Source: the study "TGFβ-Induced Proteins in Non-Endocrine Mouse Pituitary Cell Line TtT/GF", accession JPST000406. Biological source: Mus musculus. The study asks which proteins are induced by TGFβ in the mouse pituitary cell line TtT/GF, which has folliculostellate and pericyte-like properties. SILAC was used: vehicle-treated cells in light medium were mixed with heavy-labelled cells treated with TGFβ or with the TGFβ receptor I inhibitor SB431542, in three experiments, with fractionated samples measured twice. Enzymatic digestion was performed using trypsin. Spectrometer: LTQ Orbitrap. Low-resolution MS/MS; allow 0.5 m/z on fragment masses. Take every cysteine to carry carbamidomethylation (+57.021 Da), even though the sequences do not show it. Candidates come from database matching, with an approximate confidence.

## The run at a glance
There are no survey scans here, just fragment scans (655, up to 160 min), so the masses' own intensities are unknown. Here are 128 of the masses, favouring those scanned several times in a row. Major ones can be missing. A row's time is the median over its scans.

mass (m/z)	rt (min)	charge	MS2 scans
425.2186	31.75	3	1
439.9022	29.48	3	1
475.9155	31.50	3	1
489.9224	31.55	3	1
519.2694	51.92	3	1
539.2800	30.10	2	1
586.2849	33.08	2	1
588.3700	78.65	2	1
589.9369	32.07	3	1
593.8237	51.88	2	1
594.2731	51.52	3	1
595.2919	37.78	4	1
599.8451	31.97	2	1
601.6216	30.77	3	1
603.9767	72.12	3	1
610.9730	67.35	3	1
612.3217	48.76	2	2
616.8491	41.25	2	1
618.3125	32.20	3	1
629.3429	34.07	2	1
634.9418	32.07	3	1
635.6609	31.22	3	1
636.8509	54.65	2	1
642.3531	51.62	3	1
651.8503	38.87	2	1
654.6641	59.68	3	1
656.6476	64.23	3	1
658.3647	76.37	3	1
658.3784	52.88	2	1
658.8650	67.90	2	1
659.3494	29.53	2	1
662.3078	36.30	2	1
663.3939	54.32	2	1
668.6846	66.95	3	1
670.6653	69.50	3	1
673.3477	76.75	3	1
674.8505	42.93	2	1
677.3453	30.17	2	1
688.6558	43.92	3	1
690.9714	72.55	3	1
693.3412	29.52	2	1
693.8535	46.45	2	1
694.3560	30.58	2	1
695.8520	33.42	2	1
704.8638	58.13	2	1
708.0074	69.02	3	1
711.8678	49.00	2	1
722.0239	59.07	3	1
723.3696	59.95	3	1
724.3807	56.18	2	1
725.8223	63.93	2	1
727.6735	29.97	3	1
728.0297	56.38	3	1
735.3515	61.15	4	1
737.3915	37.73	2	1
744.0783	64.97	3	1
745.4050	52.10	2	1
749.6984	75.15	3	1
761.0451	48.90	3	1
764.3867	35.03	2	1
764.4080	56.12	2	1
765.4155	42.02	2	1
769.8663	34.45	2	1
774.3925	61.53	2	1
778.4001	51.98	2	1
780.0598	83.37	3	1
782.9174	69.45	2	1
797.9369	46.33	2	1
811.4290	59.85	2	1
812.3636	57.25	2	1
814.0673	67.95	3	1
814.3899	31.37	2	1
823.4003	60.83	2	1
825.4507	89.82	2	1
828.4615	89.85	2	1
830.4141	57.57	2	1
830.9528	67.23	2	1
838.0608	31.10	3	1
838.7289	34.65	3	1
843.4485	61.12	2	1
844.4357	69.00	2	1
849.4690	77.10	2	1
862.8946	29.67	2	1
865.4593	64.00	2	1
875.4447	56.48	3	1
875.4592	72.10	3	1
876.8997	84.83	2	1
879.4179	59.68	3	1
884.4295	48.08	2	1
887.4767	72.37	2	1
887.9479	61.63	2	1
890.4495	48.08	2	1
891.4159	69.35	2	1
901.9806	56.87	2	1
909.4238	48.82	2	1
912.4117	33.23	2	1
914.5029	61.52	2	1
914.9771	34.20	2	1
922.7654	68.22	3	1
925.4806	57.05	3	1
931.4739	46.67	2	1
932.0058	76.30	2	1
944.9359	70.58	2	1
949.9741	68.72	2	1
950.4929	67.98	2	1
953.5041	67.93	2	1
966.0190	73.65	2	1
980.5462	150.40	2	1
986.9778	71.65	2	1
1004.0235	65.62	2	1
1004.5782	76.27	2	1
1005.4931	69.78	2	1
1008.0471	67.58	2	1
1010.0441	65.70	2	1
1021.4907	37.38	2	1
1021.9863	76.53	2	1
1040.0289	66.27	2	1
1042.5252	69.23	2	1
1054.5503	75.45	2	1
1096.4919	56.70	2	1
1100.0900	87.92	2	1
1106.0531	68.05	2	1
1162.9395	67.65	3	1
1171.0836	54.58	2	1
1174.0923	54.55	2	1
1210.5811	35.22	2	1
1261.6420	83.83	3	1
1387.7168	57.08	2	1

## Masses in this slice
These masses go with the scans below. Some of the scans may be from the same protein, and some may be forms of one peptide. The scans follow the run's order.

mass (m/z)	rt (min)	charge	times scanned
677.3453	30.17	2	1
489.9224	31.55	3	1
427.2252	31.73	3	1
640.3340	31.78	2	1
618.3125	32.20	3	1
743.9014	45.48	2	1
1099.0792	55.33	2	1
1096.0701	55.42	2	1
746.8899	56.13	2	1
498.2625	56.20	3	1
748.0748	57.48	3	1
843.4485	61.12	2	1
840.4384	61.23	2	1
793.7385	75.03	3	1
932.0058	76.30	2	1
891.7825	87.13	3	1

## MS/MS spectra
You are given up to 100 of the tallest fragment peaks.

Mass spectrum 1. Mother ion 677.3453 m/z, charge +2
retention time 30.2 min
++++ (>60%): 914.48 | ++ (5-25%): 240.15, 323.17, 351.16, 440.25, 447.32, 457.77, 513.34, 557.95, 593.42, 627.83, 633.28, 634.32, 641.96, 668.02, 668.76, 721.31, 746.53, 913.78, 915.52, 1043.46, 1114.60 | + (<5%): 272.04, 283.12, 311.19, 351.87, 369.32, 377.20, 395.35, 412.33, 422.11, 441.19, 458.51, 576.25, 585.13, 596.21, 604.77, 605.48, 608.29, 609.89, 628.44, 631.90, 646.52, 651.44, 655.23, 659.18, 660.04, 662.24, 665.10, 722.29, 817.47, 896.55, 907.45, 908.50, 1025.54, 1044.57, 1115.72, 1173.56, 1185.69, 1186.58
Peak annotations: b3 240.15, b4 311.19, a5 412.33, b5-H2O 422.11, b5 440.25, b5 iso1 441.19, y3 447.32, y8++ 457.77, y10++ 557.95, y11++ 593.42, y5 633.28, y5 iso1 634.32, y12++ 641.96, b8 721.31, b8 iso1 722.29, y6 746.53, y7 817.47, b10 907.45, b10 iso1 908.50, y8 914.48, y8 iso1 915.52, y9 1043.46, y10 1114.60, y10 iso1 1115.72, y11 1185.69, y11 iso1 1186.58
Possible peptides:
1) APAAEPAIGEHER(+6.02) 99%

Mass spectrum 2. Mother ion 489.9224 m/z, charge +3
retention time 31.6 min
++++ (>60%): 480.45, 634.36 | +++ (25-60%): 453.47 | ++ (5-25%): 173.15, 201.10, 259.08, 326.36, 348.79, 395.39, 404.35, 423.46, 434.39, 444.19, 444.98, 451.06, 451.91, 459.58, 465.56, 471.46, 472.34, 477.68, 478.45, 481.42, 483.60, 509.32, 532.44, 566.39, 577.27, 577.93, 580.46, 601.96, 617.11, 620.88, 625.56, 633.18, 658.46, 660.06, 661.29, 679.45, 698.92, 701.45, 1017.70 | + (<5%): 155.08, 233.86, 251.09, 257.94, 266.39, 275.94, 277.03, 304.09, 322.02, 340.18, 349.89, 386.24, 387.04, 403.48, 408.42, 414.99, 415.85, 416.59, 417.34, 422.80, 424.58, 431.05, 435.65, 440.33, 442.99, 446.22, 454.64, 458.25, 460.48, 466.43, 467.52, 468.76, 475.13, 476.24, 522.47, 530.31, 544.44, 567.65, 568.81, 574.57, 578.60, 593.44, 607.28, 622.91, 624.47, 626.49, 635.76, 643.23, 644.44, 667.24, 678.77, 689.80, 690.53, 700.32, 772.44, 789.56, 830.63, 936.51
Peak annotations: b2 201.10, y10+++ 423.46, y7++ 451.91, y4 532.44, b5 566.39, y9++ 577.93, b10++ 601.96, y10-H2O++ 625.56, y10++ 634.36, b11++ 658.46, y5 661.29, b6 679.45, b8 936.51
Possible peptides:
1) AEIHDLQEEHIK(+6.02) 99%

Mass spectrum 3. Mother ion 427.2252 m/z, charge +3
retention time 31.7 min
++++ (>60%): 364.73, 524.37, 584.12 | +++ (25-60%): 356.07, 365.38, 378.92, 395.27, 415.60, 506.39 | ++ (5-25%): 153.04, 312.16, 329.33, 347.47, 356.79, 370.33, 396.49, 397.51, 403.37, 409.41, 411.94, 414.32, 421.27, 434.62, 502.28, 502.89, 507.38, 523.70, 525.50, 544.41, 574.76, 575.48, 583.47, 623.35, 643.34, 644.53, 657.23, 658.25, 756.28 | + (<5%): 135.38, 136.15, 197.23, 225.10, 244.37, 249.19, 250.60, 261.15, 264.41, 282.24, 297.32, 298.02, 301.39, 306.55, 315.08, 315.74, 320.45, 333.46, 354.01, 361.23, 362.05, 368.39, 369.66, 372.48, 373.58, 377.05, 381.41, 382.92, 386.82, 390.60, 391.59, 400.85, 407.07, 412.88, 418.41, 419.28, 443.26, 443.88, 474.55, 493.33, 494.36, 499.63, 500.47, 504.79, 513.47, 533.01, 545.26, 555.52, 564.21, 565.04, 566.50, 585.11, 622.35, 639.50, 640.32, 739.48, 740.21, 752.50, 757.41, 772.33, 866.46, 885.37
Peak annotations: y1 153.04, a2 249.19, y5++ 312.16, b5++ 329.33, b6++ 378.92, y3 395.27, p-H2O+++ 421.27, b7++ 443.26, y8++ 502.28, y4 524.37, y4 iso1 525.50, y9++ 584.12, y5 623.35, b5 657.23, b5 iso1 658.25, b6 756.28, b6 iso1 757.41, y7 866.46, b7 885.37
Possible peptides:
1) LYHNEVEIEK(+6.02) 99%

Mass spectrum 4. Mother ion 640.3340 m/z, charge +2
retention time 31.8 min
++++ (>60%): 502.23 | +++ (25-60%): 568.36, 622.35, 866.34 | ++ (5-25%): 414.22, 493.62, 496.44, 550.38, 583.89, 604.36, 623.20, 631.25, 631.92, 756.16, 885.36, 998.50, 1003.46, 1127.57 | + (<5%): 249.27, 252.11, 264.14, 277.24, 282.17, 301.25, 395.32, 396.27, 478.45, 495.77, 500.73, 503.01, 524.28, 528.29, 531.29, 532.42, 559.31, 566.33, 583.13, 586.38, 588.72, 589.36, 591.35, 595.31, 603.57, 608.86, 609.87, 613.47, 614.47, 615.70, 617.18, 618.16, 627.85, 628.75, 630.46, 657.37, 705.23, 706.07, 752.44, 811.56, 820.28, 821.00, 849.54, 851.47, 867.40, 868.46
Same neutral mass as scan 3, in a different charge state and at about the same time. The peaks in common include that scan's b5, b6, b7, y3, y4, y7, y8++ and y9++.
Peak annotations: a2 249.27, y3 395.32, b3 414.22, y8++ 502.23, y4 524.28, y9++ 583.89, p-H2O++ 631.25, b5 657.37, y6 752.44, b6 756.16, y7 866.34, b7 885.36, b8 998.50, y8 1003.46, b9 1127.57
Possible peptides:
1) LYHNEVEIEK(+6.02) 99%

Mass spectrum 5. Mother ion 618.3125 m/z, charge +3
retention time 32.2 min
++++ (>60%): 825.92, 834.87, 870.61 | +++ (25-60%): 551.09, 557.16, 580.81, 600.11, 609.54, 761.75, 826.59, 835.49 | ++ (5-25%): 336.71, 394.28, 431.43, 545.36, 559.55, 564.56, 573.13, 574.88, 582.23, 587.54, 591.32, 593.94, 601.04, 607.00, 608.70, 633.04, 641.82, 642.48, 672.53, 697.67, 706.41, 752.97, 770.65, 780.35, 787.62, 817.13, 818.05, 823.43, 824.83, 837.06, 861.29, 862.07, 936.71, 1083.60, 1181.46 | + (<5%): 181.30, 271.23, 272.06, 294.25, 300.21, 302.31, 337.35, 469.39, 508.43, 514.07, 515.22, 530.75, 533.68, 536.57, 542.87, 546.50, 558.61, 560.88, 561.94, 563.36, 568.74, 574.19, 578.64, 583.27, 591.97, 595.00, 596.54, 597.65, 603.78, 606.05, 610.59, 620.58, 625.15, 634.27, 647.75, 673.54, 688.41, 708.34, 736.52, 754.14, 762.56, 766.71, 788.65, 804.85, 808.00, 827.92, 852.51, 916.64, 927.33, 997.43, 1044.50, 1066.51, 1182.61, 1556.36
Peak annotations: y1 181.30, y2 294.25, y6++ 394.28, y3 431.43, b8++ 469.39, y13-H2O+++ 551.09, y13+++ 557.16, y4 559.55, y9++ 573.13, y14+++ 580.81, b10-H2O++ 582.23, b10++ 591.32, y10++ 641.82, y5 672.53, y5 iso1 673.54, y11-H2O++ or y11-NH3++ 697.67, y11++ 706.41, b6 708.34, y12++ 770.65, b13++ 780.35, y6 787.62, y6 iso1 788.65, y13-H2O++ 825.92, y13++ 834.87, b14++ 837.06, y14++ 870.61, y7 916.64, y8 1044.50, b9 1066.51, b10 1181.46, b10 iso1 1182.61
Possible peptides:
1) IAEQEHTQEDLQHLR(+6.02) 99%

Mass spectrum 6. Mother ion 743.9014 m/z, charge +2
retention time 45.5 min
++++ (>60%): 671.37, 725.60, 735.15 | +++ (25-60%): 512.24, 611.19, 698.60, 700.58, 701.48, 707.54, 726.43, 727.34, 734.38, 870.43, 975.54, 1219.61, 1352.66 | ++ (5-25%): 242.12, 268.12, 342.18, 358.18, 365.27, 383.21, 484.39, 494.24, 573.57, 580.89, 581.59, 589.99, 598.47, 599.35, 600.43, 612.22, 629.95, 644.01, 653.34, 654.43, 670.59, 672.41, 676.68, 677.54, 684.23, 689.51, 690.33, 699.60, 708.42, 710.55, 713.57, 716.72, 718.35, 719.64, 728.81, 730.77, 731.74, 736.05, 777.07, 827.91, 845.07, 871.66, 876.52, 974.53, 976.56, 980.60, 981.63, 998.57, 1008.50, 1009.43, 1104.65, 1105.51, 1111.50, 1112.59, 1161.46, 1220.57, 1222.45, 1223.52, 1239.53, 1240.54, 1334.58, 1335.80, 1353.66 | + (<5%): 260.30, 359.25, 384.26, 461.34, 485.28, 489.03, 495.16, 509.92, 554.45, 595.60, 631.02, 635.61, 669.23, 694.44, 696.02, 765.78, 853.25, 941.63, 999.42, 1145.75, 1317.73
Peak annotations: y2 268.12, b3-H2O 358.18, y3 383.21, a4 461.34, y4-H2O 494.24, y4 512.24, b5-H2O 599.35, y5 611.19, y5 iso1 612.22, p-H2O++ 735.15, y7-NH3 853.25, y7 870.43, b7 876.52, b8 975.54, b8 iso1 976.56, y8 998.57, y8 iso1 999.42, b9 1104.65, b9 iso1 1105.51, y9 1111.50, y9 iso1 1112.59, b10 1219.61, b10 iso1 1220.57, y10 1239.53, y10 iso1 1240.54, b11-NH3 1317.73, b11 1334.58, y11 1352.66, y11 iso1 1353.66
Possible peptides:
1) K(+6.02)LQIQCVVEDDK(+6.02) 99%

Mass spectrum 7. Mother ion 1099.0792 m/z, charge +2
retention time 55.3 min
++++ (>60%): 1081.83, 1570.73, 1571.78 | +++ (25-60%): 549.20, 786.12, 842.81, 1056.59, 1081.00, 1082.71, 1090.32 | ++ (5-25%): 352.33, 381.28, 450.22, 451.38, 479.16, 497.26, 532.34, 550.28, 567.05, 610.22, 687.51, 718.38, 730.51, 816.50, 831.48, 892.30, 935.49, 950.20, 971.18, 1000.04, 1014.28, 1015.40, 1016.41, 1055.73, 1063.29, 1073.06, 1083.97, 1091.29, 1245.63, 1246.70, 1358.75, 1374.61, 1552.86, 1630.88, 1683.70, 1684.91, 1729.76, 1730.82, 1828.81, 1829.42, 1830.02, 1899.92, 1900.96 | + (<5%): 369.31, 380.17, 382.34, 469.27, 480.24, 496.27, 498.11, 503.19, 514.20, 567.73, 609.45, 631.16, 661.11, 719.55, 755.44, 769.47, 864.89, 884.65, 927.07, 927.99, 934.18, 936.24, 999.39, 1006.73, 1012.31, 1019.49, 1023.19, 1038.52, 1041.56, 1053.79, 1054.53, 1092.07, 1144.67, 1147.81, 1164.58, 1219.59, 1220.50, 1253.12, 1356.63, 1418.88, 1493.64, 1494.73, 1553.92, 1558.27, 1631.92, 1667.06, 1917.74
Peak annotations: y3 352.33, b6-H2O 496.27, b6-NH3 497.26, b6-NH3 iso1 498.11, b6 514.20, y5-H2O 532.34, b7-NH3 610.22, y6 687.51, y14++ 786.12, y7 816.50, y15++ 842.81, y16++ 892.30, y19++ 999.39, y9 1015.40, y9 iso1 1016.41, p-H2O++ 1090.32, y10 1144.67, b12-H2O 1164.58, y11 1245.63, y11 iso1 1246.70, y12-H2O 1356.63, y12 1374.61, b15-NH3 1493.64, b15-NH3 iso1 1494.73, y14 1570.73, y14 iso1 1571.78, y15 1683.70, b17-NH3 1729.76, b17-NH3 iso1 1730.82, b18-NH3 1828.81, b19-NH3 1899.92, b19-NH3 iso1 1900.96
Possible peptides:
1) QAGASVLPVETEAQEHVVAQK(+6.02) 99%

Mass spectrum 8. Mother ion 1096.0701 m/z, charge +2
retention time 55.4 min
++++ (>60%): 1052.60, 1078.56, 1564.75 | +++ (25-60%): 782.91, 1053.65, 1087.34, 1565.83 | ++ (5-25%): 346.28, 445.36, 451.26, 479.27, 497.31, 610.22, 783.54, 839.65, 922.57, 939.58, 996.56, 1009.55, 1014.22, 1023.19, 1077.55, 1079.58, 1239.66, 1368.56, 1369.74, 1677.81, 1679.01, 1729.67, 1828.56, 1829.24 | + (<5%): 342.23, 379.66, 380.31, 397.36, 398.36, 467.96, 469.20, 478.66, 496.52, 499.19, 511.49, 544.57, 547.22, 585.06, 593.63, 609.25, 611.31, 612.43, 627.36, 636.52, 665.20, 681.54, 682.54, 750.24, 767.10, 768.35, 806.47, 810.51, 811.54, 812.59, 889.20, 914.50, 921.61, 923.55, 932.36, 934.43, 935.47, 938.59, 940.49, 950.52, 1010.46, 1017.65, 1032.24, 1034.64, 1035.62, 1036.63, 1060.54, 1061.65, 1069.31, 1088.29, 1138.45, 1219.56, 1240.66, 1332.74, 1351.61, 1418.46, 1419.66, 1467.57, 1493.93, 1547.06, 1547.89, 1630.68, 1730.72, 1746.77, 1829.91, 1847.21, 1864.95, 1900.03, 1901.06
Compared with scan 7, this peptide measures about 6.02 Da lighter. Moved by the same mass: that scan's y3 to 346.28, y6 to 681.54, y7 to 810.51, y9 to 1009.55, y10 to 1138.45.
Peak annotations: y3 346.28, y4 445.36, b6-NH3 497.31, b7-NH3 610.22, b7-NH3 iso1 611.31, b7 627.36, y6 681.54, y14++ 782.91, y7 810.51, y15++ 839.65, y16++ 889.20, y8-NH3 921.61, b10-H2O 934.43, y8 938.59, y19++ 996.56, y9 1009.55, y9 iso1 1010.46, y20++ 1032.24, p-H2O++ 1087.34, y10 1138.45, y11 1239.66, y11 iso1 1240.66, y12-NH3 1351.61, y12 1368.56, y12 iso1 1369.74, y14 1564.75, y14 iso1 1565.83, y15 1677.81, b17-NH3 1729.67, b17-NH3 iso1 1730.72, b19-NH3 1900.03, b19-NH3 iso1 1901.06
Possible peptides:
1) QAGASVLPVETEAQEHVVAQK 99%

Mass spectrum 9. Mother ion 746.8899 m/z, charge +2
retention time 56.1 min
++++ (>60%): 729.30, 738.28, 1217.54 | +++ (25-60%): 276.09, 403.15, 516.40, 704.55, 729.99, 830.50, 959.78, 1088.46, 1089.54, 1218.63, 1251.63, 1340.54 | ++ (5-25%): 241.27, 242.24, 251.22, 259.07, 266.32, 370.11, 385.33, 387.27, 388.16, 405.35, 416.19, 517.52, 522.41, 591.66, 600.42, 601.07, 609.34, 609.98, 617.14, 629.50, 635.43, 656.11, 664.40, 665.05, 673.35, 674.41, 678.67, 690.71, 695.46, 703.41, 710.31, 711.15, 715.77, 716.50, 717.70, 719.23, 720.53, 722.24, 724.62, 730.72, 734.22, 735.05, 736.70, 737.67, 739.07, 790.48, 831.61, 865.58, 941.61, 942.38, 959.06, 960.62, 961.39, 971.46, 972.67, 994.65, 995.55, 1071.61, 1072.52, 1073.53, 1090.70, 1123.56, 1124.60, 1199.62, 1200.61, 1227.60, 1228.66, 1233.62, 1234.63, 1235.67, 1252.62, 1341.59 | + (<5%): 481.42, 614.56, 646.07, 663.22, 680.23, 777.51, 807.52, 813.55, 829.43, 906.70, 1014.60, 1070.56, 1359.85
Peak annotations: b2-NH3 259.07, y2 266.32, b2 276.09, y3-H2O 385.33, b3-H2O 387.27, b3-NH3 388.16, y3 403.15, b3 405.35, y4 516.40, y4 iso1 517.52, y10++ 609.34, y5 629.50, b5-NH3 646.07, b5 663.22, y11++ 673.35, y6 716.50, y6 iso1 717.70, p-H2O++ 738.28, y7-NH3 813.55, y7 830.50, y7 iso1 831.61, y8-H2O 941.61, y8 959.78, y8 iso1 960.62, y9-H2O 1070.56, y9-NH3 1071.61, b9-H2O 1072.52, b9-NH3 1073.53, y9 1088.46, y9 iso1 1089.54, y10-H2O or a10 1199.62, y10 1217.54, y10 iso1 1218.63, b10 1227.60, b10 iso1 1228.66, b11 1340.54, b11 iso1 1341.59
Possible peptides:
1) FQEEENSLLHLK(+6.02) 99%

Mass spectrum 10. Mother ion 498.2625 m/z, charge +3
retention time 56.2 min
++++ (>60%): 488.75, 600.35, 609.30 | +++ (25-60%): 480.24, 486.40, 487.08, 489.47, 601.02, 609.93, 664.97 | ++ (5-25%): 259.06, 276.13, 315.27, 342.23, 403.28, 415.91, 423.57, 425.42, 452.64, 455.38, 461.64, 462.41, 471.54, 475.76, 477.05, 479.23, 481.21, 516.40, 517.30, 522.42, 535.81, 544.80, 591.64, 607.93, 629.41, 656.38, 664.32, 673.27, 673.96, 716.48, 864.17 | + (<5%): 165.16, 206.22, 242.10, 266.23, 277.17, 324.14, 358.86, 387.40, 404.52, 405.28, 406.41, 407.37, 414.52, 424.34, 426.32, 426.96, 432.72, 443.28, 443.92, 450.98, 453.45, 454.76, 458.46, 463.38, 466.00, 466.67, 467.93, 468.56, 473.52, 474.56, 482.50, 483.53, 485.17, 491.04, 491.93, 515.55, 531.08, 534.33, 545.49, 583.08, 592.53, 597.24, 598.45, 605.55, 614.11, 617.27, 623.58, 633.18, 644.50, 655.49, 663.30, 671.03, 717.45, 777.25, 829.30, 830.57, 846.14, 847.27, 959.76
The same neutral mass as scan 9, in a different charge state and at about the same time. Shared peaks include scan 9's y2, y3, y4, y5, y6, y7, y10++ and y11++.
Peak annotations: b2-NH3 or y4++ 259.06, y2 266.23, b2 276.13, y3 403.28, b3 405.28, y7++ 415.91, y8++ 480.24, b8++ 489.47, y4 516.40, y4 iso1 517.30, b4 534.33, y9-H2O++ 535.81, y9++ 544.80, y10-H2O++ 600.35, y10++ 609.30, y5 629.41, b5 663.30, y11-H2O++ 664.32, y11++ 673.27, y6 716.48, y6 iso1 717.45, b6 777.25, y7 830.57
Possible peptides:
1) FQEEENSLLHLK(+6.02) 99%

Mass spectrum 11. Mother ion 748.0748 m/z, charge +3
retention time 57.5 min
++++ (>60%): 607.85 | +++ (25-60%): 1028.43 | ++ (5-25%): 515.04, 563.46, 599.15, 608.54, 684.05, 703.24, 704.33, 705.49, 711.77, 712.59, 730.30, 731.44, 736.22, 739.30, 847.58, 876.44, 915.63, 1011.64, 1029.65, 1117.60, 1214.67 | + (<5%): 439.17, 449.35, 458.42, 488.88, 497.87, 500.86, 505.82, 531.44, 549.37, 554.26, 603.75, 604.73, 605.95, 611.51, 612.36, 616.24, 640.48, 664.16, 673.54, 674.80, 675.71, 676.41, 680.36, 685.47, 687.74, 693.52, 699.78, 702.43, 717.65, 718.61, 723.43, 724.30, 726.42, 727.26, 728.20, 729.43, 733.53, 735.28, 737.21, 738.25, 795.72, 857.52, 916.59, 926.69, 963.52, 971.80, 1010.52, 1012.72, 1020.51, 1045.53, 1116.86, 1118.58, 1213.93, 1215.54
Peak annotations: b9++ 515.04, y5 549.37, b10++ 563.46, y12++ 607.85, b12++ 640.48, b13++ 684.05, y20+++ 705.49, b16++ 847.58, y8 876.44, b9-H2O 1010.52, b9-NH3 1011.64, b9-NH3 iso1 1012.72, b9 1028.43, y11 1117.60, y11 iso1 1118.58, y12 1214.67, y12 iso1 1215.54
Possible peptides:
1) QSR(+6.02)PPLTELPPGSPETPGLEK(+6.02) 90%

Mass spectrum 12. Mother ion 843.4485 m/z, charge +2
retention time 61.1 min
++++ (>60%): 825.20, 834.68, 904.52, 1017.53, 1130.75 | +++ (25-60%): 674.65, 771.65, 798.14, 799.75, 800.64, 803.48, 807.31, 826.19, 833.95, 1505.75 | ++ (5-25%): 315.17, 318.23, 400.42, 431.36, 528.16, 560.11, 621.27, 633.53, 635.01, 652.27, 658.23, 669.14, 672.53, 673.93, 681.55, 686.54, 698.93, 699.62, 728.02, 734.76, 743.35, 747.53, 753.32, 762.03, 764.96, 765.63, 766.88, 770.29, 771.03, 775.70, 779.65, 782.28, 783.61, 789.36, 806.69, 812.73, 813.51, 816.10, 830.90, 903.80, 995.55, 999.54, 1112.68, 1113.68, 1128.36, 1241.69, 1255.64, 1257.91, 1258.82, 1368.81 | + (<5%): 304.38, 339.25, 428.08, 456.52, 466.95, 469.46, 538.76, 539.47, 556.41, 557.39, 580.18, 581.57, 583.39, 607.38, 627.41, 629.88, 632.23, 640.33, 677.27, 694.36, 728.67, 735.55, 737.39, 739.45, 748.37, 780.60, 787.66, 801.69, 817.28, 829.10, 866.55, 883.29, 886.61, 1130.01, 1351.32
Peak annotations: b3 315.17, y2 318.23, a4 400.42, y3 431.36, b5 556.41, b6-NH3 652.27, y5 674.65, y11++ 686.54, y12++ 743.35, y6 803.48, p-H2O++ 834.68, b8-NH3 866.55, y7-H2O 886.61, y7 904.52, b9-NH3 995.55, y8-H2O 999.54, y8 1017.53, y9-H2O 1112.68, y9 1130.75, y10-NH3 1241.69, b11 1255.64, y10 1258.82, b12 1368.81, b13 1505.75
Possible peptides:
1) AENLQLLTENELHR(+6.02) 99%

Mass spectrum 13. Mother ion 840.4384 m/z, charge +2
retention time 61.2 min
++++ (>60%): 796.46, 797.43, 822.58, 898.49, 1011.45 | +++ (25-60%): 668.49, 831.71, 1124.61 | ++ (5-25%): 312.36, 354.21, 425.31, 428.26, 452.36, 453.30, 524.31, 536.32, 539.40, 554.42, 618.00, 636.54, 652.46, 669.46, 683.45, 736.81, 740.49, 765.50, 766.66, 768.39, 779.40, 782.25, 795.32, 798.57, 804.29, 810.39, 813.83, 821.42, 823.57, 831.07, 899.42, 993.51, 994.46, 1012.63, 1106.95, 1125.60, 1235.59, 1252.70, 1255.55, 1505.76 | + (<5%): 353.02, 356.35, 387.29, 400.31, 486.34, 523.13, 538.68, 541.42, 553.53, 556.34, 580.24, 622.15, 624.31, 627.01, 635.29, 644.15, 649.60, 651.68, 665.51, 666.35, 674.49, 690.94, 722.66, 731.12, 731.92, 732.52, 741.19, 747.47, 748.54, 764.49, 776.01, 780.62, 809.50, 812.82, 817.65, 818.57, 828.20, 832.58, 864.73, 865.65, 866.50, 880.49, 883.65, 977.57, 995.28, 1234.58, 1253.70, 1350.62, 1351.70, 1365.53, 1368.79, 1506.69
Relative to scan 12, the neutral mass is about 6.02 Da lighter. Recurring here: scan 12's b5, b12 and b13. Shifted by that mass: that scan's y2 to 312.36, y3 to 425.31, y5 to 668.49, y6 to 797.43, y7 to 898.49.
Peak annotations: y2 312.36, a4 400.31, y3 425.31, b4 428.26, y4-H2O 536.32, b5-NH3 539.40, y4 554.42, b5 556.34, y10-H2O++ 618.00, b6-NH3 652.46, y5 668.49, y11++ 683.45, y12++ 740.49, b7-H2O 764.49, b7-NH3 765.50, b7-NH3 iso1 766.66, y6-H2O 779.40, y6 797.43, y6 iso1 798.57, p-H2O++ 831.71, y7-H2O 880.49, b8 883.65, y7 898.49, y7 iso1 899.42, y8-H2O 993.51, y8 1011.45, y9 1124.61, y9 iso1 1125.60, y10 1252.70, y10 iso1 1253.70, b12 1368.79, b13 1505.76, b13 iso1 1506.69
Possible peptides:
1) AENLQLLTENELHR 99%

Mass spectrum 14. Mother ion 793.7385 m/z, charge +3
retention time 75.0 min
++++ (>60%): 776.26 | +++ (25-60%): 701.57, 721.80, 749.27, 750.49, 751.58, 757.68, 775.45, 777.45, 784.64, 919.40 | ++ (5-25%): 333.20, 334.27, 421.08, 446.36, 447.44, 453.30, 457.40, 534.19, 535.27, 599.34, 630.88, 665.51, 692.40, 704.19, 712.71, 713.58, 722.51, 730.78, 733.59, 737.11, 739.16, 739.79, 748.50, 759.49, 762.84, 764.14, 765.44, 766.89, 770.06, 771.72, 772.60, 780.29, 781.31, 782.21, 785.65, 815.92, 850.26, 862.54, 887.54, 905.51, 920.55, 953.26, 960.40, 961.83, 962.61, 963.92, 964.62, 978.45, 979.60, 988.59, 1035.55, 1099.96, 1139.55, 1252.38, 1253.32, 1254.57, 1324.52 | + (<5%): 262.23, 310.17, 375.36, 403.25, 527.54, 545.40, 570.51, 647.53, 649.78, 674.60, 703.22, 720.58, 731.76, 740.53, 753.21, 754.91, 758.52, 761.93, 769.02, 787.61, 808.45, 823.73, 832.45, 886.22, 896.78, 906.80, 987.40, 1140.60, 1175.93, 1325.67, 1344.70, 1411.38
Peak annotations: y2 310.17, b5 453.30, y3 457.40, b14++ 630.88, b15-H2O++ 665.51, y12-H2O++ 692.40, y12++ 701.57, b16-H2O++ 721.80, b16++ 730.78, y5 733.59, b8 749.27, b17-H2O++ 750.49, b17++ 759.49, y14++ 765.44, y15++ 815.92, b9-H2O 832.45, b9 850.26, y6 862.54, b19++ 905.51, y7 919.40, y7 iso1 920.55, b20++ 961.83, y18++ 963.92, b11 978.45, b11 iso1 979.60, b21++ 1035.55
Possible peptides:
1) VAGPQPAQTGAPQGSLGEYLFER(+6.02) 99%

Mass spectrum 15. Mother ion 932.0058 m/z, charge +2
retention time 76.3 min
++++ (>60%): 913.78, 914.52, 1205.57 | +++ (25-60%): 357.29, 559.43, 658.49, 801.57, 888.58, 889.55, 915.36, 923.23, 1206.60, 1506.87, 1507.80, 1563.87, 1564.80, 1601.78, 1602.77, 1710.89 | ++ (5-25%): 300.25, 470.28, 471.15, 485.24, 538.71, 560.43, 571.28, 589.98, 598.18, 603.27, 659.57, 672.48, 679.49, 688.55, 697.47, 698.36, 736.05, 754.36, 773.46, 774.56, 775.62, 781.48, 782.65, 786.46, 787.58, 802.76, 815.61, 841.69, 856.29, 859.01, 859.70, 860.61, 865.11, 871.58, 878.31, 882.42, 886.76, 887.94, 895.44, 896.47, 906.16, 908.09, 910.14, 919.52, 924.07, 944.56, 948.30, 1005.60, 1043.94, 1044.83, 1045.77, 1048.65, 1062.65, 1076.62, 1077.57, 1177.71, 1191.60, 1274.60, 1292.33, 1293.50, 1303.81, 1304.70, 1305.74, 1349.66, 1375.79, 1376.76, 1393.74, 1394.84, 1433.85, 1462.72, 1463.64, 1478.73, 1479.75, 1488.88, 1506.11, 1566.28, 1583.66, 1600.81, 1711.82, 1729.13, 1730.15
Peak annotations: y2 300.25, y3 357.29, y4 470.28, b5 559.43, b5 iso1 560.43, y5 571.28, y6 658.49, y6 iso1 659.57, b6 672.48, b12++ 697.47, a7 or b14-H2O++ 773.46, y7 787.58, b7 or y14++ 801.57, p-H2O++ 923.23, a9 1048.65, y9 1062.65, b9 1076.62, b9 iso1 1077.57, a10 1177.71, y10 1191.60, b10 1205.57, b10 iso1 1206.60, y11 1304.70, y11 iso1 1305.74, b12-H2O 1375.79, b12 1393.74, b12 iso1 1394.84, y12 1433.85, b13-H2O 1488.88, b13 1506.87, b13 iso1 1507.80, b14 1563.87, b14 iso1 1564.80, y14 1601.78, y14 iso1 1602.77, b15 1710.89, b15 iso1 1711.82
Possible peptides:
1) VR(+6.02)PAELEQFESTIGFK(+6.02) 98%

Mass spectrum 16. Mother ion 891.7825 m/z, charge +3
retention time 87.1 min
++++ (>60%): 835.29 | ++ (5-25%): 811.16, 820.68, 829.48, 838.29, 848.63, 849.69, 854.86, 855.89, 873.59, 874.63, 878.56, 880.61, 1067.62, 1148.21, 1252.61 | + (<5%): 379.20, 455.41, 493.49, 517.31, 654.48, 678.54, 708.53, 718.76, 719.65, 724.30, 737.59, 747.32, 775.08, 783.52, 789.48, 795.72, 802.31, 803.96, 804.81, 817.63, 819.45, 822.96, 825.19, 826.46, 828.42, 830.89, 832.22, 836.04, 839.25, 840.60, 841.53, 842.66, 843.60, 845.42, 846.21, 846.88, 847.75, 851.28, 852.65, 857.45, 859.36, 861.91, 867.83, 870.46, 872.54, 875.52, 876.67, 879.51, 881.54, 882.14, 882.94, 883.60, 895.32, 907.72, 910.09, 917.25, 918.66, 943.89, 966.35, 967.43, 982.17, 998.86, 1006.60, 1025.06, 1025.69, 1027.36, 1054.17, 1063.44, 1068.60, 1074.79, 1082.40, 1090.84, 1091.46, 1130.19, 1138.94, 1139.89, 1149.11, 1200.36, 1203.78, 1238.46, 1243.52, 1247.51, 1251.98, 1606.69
Peak annotations: y14++ 737.59, b14++ 747.32, b15++ 803.96, y15++ 811.16, y23-NH3+++ or y23-H2O+++ 829.48, y23+++ 835.29, y7 838.29, y7 iso1 839.25, b8 841.53, y17++ 917.25, b18++ 918.66, y9 966.35, y9 iso1 967.43, y10 1067.62, y10 iso1 1068.60, y20++ 1074.79, b22++ 1148.21, y22++ 1203.78, y23++ 1252.61
Possible peptides:
1) VAPEEVSEVIFGHVLTAGCGQNPTR(+6.02) 99%

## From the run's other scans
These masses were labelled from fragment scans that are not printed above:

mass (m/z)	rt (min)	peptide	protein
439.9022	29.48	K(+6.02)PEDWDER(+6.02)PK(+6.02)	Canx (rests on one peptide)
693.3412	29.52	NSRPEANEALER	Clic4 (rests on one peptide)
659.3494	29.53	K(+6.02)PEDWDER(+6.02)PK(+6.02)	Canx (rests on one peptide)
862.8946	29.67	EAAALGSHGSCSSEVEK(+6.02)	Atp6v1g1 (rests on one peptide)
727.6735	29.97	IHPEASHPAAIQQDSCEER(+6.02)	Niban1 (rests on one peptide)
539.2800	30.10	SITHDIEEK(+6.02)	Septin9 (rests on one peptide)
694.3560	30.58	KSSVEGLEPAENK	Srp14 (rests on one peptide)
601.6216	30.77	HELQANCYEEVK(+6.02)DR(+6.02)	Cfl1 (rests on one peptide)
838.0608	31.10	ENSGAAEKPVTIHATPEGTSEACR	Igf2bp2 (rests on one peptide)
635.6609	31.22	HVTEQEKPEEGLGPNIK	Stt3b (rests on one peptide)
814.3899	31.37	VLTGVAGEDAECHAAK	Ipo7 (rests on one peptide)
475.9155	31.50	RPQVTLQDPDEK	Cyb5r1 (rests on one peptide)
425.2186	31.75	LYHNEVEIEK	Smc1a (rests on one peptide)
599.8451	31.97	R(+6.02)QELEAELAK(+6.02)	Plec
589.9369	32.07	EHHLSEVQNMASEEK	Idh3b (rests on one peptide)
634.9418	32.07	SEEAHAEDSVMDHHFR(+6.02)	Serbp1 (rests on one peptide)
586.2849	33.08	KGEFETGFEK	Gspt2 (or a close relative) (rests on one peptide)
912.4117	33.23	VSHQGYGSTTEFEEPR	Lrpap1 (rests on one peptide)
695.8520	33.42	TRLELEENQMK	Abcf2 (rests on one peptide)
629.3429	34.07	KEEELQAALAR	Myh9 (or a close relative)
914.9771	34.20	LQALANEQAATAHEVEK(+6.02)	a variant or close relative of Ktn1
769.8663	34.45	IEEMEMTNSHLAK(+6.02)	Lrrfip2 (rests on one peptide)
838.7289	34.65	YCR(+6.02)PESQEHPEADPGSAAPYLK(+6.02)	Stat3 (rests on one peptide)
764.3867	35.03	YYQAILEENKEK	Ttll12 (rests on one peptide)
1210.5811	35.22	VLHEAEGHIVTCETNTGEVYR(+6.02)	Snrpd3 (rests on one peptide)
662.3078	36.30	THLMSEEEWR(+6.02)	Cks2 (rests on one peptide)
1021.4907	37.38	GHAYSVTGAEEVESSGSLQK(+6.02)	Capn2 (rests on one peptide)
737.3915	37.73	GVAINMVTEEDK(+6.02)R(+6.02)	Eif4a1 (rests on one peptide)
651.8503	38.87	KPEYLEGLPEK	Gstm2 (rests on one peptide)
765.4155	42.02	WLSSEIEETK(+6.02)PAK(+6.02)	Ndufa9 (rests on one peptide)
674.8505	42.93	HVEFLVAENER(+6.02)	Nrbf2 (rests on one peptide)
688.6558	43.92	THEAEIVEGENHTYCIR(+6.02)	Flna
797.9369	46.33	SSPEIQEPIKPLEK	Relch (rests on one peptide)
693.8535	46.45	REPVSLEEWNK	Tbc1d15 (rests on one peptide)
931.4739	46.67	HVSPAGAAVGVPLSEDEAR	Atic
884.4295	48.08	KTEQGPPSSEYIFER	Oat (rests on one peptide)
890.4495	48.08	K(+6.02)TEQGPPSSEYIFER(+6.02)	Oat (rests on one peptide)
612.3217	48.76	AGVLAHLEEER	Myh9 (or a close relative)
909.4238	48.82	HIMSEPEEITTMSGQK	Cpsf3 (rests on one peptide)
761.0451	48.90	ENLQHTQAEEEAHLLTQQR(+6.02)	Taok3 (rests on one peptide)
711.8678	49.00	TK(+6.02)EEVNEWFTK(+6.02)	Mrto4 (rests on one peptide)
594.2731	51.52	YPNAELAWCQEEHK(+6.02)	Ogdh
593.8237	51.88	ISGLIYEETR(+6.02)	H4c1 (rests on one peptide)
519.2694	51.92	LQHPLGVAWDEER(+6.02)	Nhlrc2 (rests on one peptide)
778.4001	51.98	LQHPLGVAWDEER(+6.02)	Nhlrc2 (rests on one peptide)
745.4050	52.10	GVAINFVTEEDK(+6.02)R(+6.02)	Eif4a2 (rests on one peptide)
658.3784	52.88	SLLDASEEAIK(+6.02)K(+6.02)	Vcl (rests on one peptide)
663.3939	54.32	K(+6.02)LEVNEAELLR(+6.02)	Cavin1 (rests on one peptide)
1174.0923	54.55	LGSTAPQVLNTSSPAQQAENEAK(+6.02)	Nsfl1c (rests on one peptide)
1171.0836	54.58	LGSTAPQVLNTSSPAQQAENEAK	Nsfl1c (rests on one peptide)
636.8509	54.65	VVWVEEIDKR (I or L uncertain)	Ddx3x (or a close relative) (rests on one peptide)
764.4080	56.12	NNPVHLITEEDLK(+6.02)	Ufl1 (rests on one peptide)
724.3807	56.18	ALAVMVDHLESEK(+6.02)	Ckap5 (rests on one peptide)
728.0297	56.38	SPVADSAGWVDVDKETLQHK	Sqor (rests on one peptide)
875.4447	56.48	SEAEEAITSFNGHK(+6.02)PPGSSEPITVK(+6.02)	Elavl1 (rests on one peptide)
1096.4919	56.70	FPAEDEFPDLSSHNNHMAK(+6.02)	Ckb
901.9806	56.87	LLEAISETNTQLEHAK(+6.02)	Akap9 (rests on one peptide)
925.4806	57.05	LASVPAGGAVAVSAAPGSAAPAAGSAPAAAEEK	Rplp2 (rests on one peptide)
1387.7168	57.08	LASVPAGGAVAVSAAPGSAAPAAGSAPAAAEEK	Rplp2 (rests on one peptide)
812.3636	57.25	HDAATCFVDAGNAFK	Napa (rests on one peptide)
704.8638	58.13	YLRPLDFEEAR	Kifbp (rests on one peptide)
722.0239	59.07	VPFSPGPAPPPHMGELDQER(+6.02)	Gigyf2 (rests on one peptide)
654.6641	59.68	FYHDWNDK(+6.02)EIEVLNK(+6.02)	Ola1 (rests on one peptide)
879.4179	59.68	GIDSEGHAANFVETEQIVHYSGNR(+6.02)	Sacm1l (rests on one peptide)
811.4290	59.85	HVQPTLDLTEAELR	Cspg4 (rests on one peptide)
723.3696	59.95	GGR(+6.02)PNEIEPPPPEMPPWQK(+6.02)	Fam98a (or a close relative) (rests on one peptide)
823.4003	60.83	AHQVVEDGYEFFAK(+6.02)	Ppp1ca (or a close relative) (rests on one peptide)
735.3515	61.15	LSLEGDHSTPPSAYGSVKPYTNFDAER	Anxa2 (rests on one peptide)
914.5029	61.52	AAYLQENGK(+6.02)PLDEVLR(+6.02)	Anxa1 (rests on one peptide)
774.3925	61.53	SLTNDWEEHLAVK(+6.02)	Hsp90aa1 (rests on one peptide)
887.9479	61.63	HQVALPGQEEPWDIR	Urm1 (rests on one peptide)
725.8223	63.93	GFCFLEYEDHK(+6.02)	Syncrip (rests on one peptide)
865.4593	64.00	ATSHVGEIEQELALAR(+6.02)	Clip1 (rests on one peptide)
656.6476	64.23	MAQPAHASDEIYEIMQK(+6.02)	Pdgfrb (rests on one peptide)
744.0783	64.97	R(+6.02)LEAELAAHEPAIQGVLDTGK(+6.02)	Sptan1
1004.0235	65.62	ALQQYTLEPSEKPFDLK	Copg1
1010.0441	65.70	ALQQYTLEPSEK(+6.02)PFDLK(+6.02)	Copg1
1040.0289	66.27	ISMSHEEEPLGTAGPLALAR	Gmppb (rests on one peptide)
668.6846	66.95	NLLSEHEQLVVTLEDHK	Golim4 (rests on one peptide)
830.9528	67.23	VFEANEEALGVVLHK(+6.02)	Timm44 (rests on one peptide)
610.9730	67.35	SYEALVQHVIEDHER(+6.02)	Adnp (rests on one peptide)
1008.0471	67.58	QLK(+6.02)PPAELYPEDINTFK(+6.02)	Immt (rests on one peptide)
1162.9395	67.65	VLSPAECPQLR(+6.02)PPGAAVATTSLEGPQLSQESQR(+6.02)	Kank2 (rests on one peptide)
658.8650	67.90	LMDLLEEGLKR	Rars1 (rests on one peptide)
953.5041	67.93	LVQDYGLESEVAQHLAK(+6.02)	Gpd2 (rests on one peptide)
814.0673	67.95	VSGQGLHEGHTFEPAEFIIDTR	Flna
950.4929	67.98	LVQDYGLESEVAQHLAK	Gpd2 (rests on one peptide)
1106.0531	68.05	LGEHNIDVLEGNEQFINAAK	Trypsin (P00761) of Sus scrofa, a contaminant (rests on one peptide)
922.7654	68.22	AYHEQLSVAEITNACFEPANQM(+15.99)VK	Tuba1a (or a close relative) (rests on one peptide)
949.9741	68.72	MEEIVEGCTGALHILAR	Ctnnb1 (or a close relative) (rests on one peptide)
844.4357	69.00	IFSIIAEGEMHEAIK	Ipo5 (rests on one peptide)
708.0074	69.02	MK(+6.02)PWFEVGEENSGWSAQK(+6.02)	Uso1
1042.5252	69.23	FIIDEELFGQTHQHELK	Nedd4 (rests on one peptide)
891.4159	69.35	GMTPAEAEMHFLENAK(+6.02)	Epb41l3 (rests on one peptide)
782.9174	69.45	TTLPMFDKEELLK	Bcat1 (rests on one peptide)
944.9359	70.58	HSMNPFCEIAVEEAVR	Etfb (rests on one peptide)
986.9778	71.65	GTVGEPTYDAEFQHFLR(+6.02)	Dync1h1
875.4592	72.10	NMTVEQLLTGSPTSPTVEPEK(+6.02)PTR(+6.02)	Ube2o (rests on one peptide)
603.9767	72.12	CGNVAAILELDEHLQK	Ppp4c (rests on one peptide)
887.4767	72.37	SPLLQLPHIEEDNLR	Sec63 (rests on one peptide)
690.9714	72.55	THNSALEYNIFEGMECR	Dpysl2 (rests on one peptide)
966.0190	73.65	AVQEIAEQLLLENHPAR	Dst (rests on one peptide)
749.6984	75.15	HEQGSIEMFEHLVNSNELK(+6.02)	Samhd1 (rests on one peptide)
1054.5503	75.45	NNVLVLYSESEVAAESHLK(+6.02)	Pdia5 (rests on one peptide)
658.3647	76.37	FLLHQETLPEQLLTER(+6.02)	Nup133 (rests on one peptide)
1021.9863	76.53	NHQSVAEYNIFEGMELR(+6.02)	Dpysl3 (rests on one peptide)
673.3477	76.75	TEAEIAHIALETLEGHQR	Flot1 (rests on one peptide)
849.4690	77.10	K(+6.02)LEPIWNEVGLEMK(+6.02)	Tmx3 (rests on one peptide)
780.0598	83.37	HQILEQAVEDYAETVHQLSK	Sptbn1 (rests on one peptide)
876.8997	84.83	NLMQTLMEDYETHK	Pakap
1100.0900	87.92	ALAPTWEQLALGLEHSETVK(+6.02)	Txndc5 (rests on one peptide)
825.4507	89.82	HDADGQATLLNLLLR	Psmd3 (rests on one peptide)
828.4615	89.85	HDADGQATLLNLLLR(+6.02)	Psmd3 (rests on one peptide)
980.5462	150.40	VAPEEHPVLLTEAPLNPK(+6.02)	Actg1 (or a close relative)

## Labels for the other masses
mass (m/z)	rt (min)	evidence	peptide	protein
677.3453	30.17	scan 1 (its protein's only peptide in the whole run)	APAAEPAIGEHER(+6.02)	Cebpb (rests on one peptide)
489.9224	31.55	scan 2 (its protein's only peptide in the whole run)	AEIHDLQEEHIK(+6.02)	Kif3b (rests on one peptide)
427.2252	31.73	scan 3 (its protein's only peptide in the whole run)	LYHNEVEIEK(+6.02)	Smc1a (rests on one peptide)
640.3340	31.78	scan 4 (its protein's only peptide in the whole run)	LYHNEVEIEK(+6.02)	Smc1a (rests on one peptide)
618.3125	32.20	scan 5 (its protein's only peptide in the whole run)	IAEQEHTQEDLQHLR(+6.02)	Macf1 (rests on one peptide)
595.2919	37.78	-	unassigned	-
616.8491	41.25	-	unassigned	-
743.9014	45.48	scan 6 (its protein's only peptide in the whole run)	K(+6.02)LQIQCVVEDDK(+6.02)	Eef1d (or a close relative) (rests on one peptide)
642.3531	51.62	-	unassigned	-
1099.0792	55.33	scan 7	QAGASVLPVETEAQEHVVAQK(+6.02)	Epb41l2
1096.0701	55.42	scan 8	QAGASVLPVETEAQEHVVAQK	Epb41l2
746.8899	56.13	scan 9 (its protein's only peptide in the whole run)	FQEEENSLLHLK(+6.02)	Pon2 (rests on one peptide)
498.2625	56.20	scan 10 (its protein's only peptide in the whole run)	FQEEENSLLHLK(+6.02)	Pon2 (rests on one peptide)
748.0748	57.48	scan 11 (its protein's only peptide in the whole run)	QSR(+6.02)PPLTELPPGSPETPGLEK(+6.02)	Ripk3 (rests on one peptide)
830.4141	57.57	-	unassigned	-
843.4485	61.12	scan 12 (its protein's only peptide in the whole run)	AENLQLLTENELHR(+6.02)	Hexim1 (rests on one peptide)
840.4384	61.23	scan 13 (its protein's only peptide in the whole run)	AENLQLLTENELHR	Hexim1 (rests on one peptide)
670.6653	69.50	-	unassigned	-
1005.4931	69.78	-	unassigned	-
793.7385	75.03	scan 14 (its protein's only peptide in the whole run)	VAGPQPAQTGAPQGSLGEYLFER(+6.02)	Ftl1 (rests on one peptide)
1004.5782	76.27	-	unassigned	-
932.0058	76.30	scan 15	VR(+6.02)PAELEQFESTIGFK(+6.02)	Epb41l2
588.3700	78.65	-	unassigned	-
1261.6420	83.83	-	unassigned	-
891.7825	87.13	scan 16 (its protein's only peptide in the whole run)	VAPEEVSEVIFGHVLTAGCGQNPTR(+6.02)	Acat2 (rests on one peptide)

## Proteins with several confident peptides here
- Scans 7, 8 and 15: 2 peptides of Band 4.1-like protein 2 (Epb41l2, O70318). These scans cover residues 452-467 and 785-805 of its 988 residues.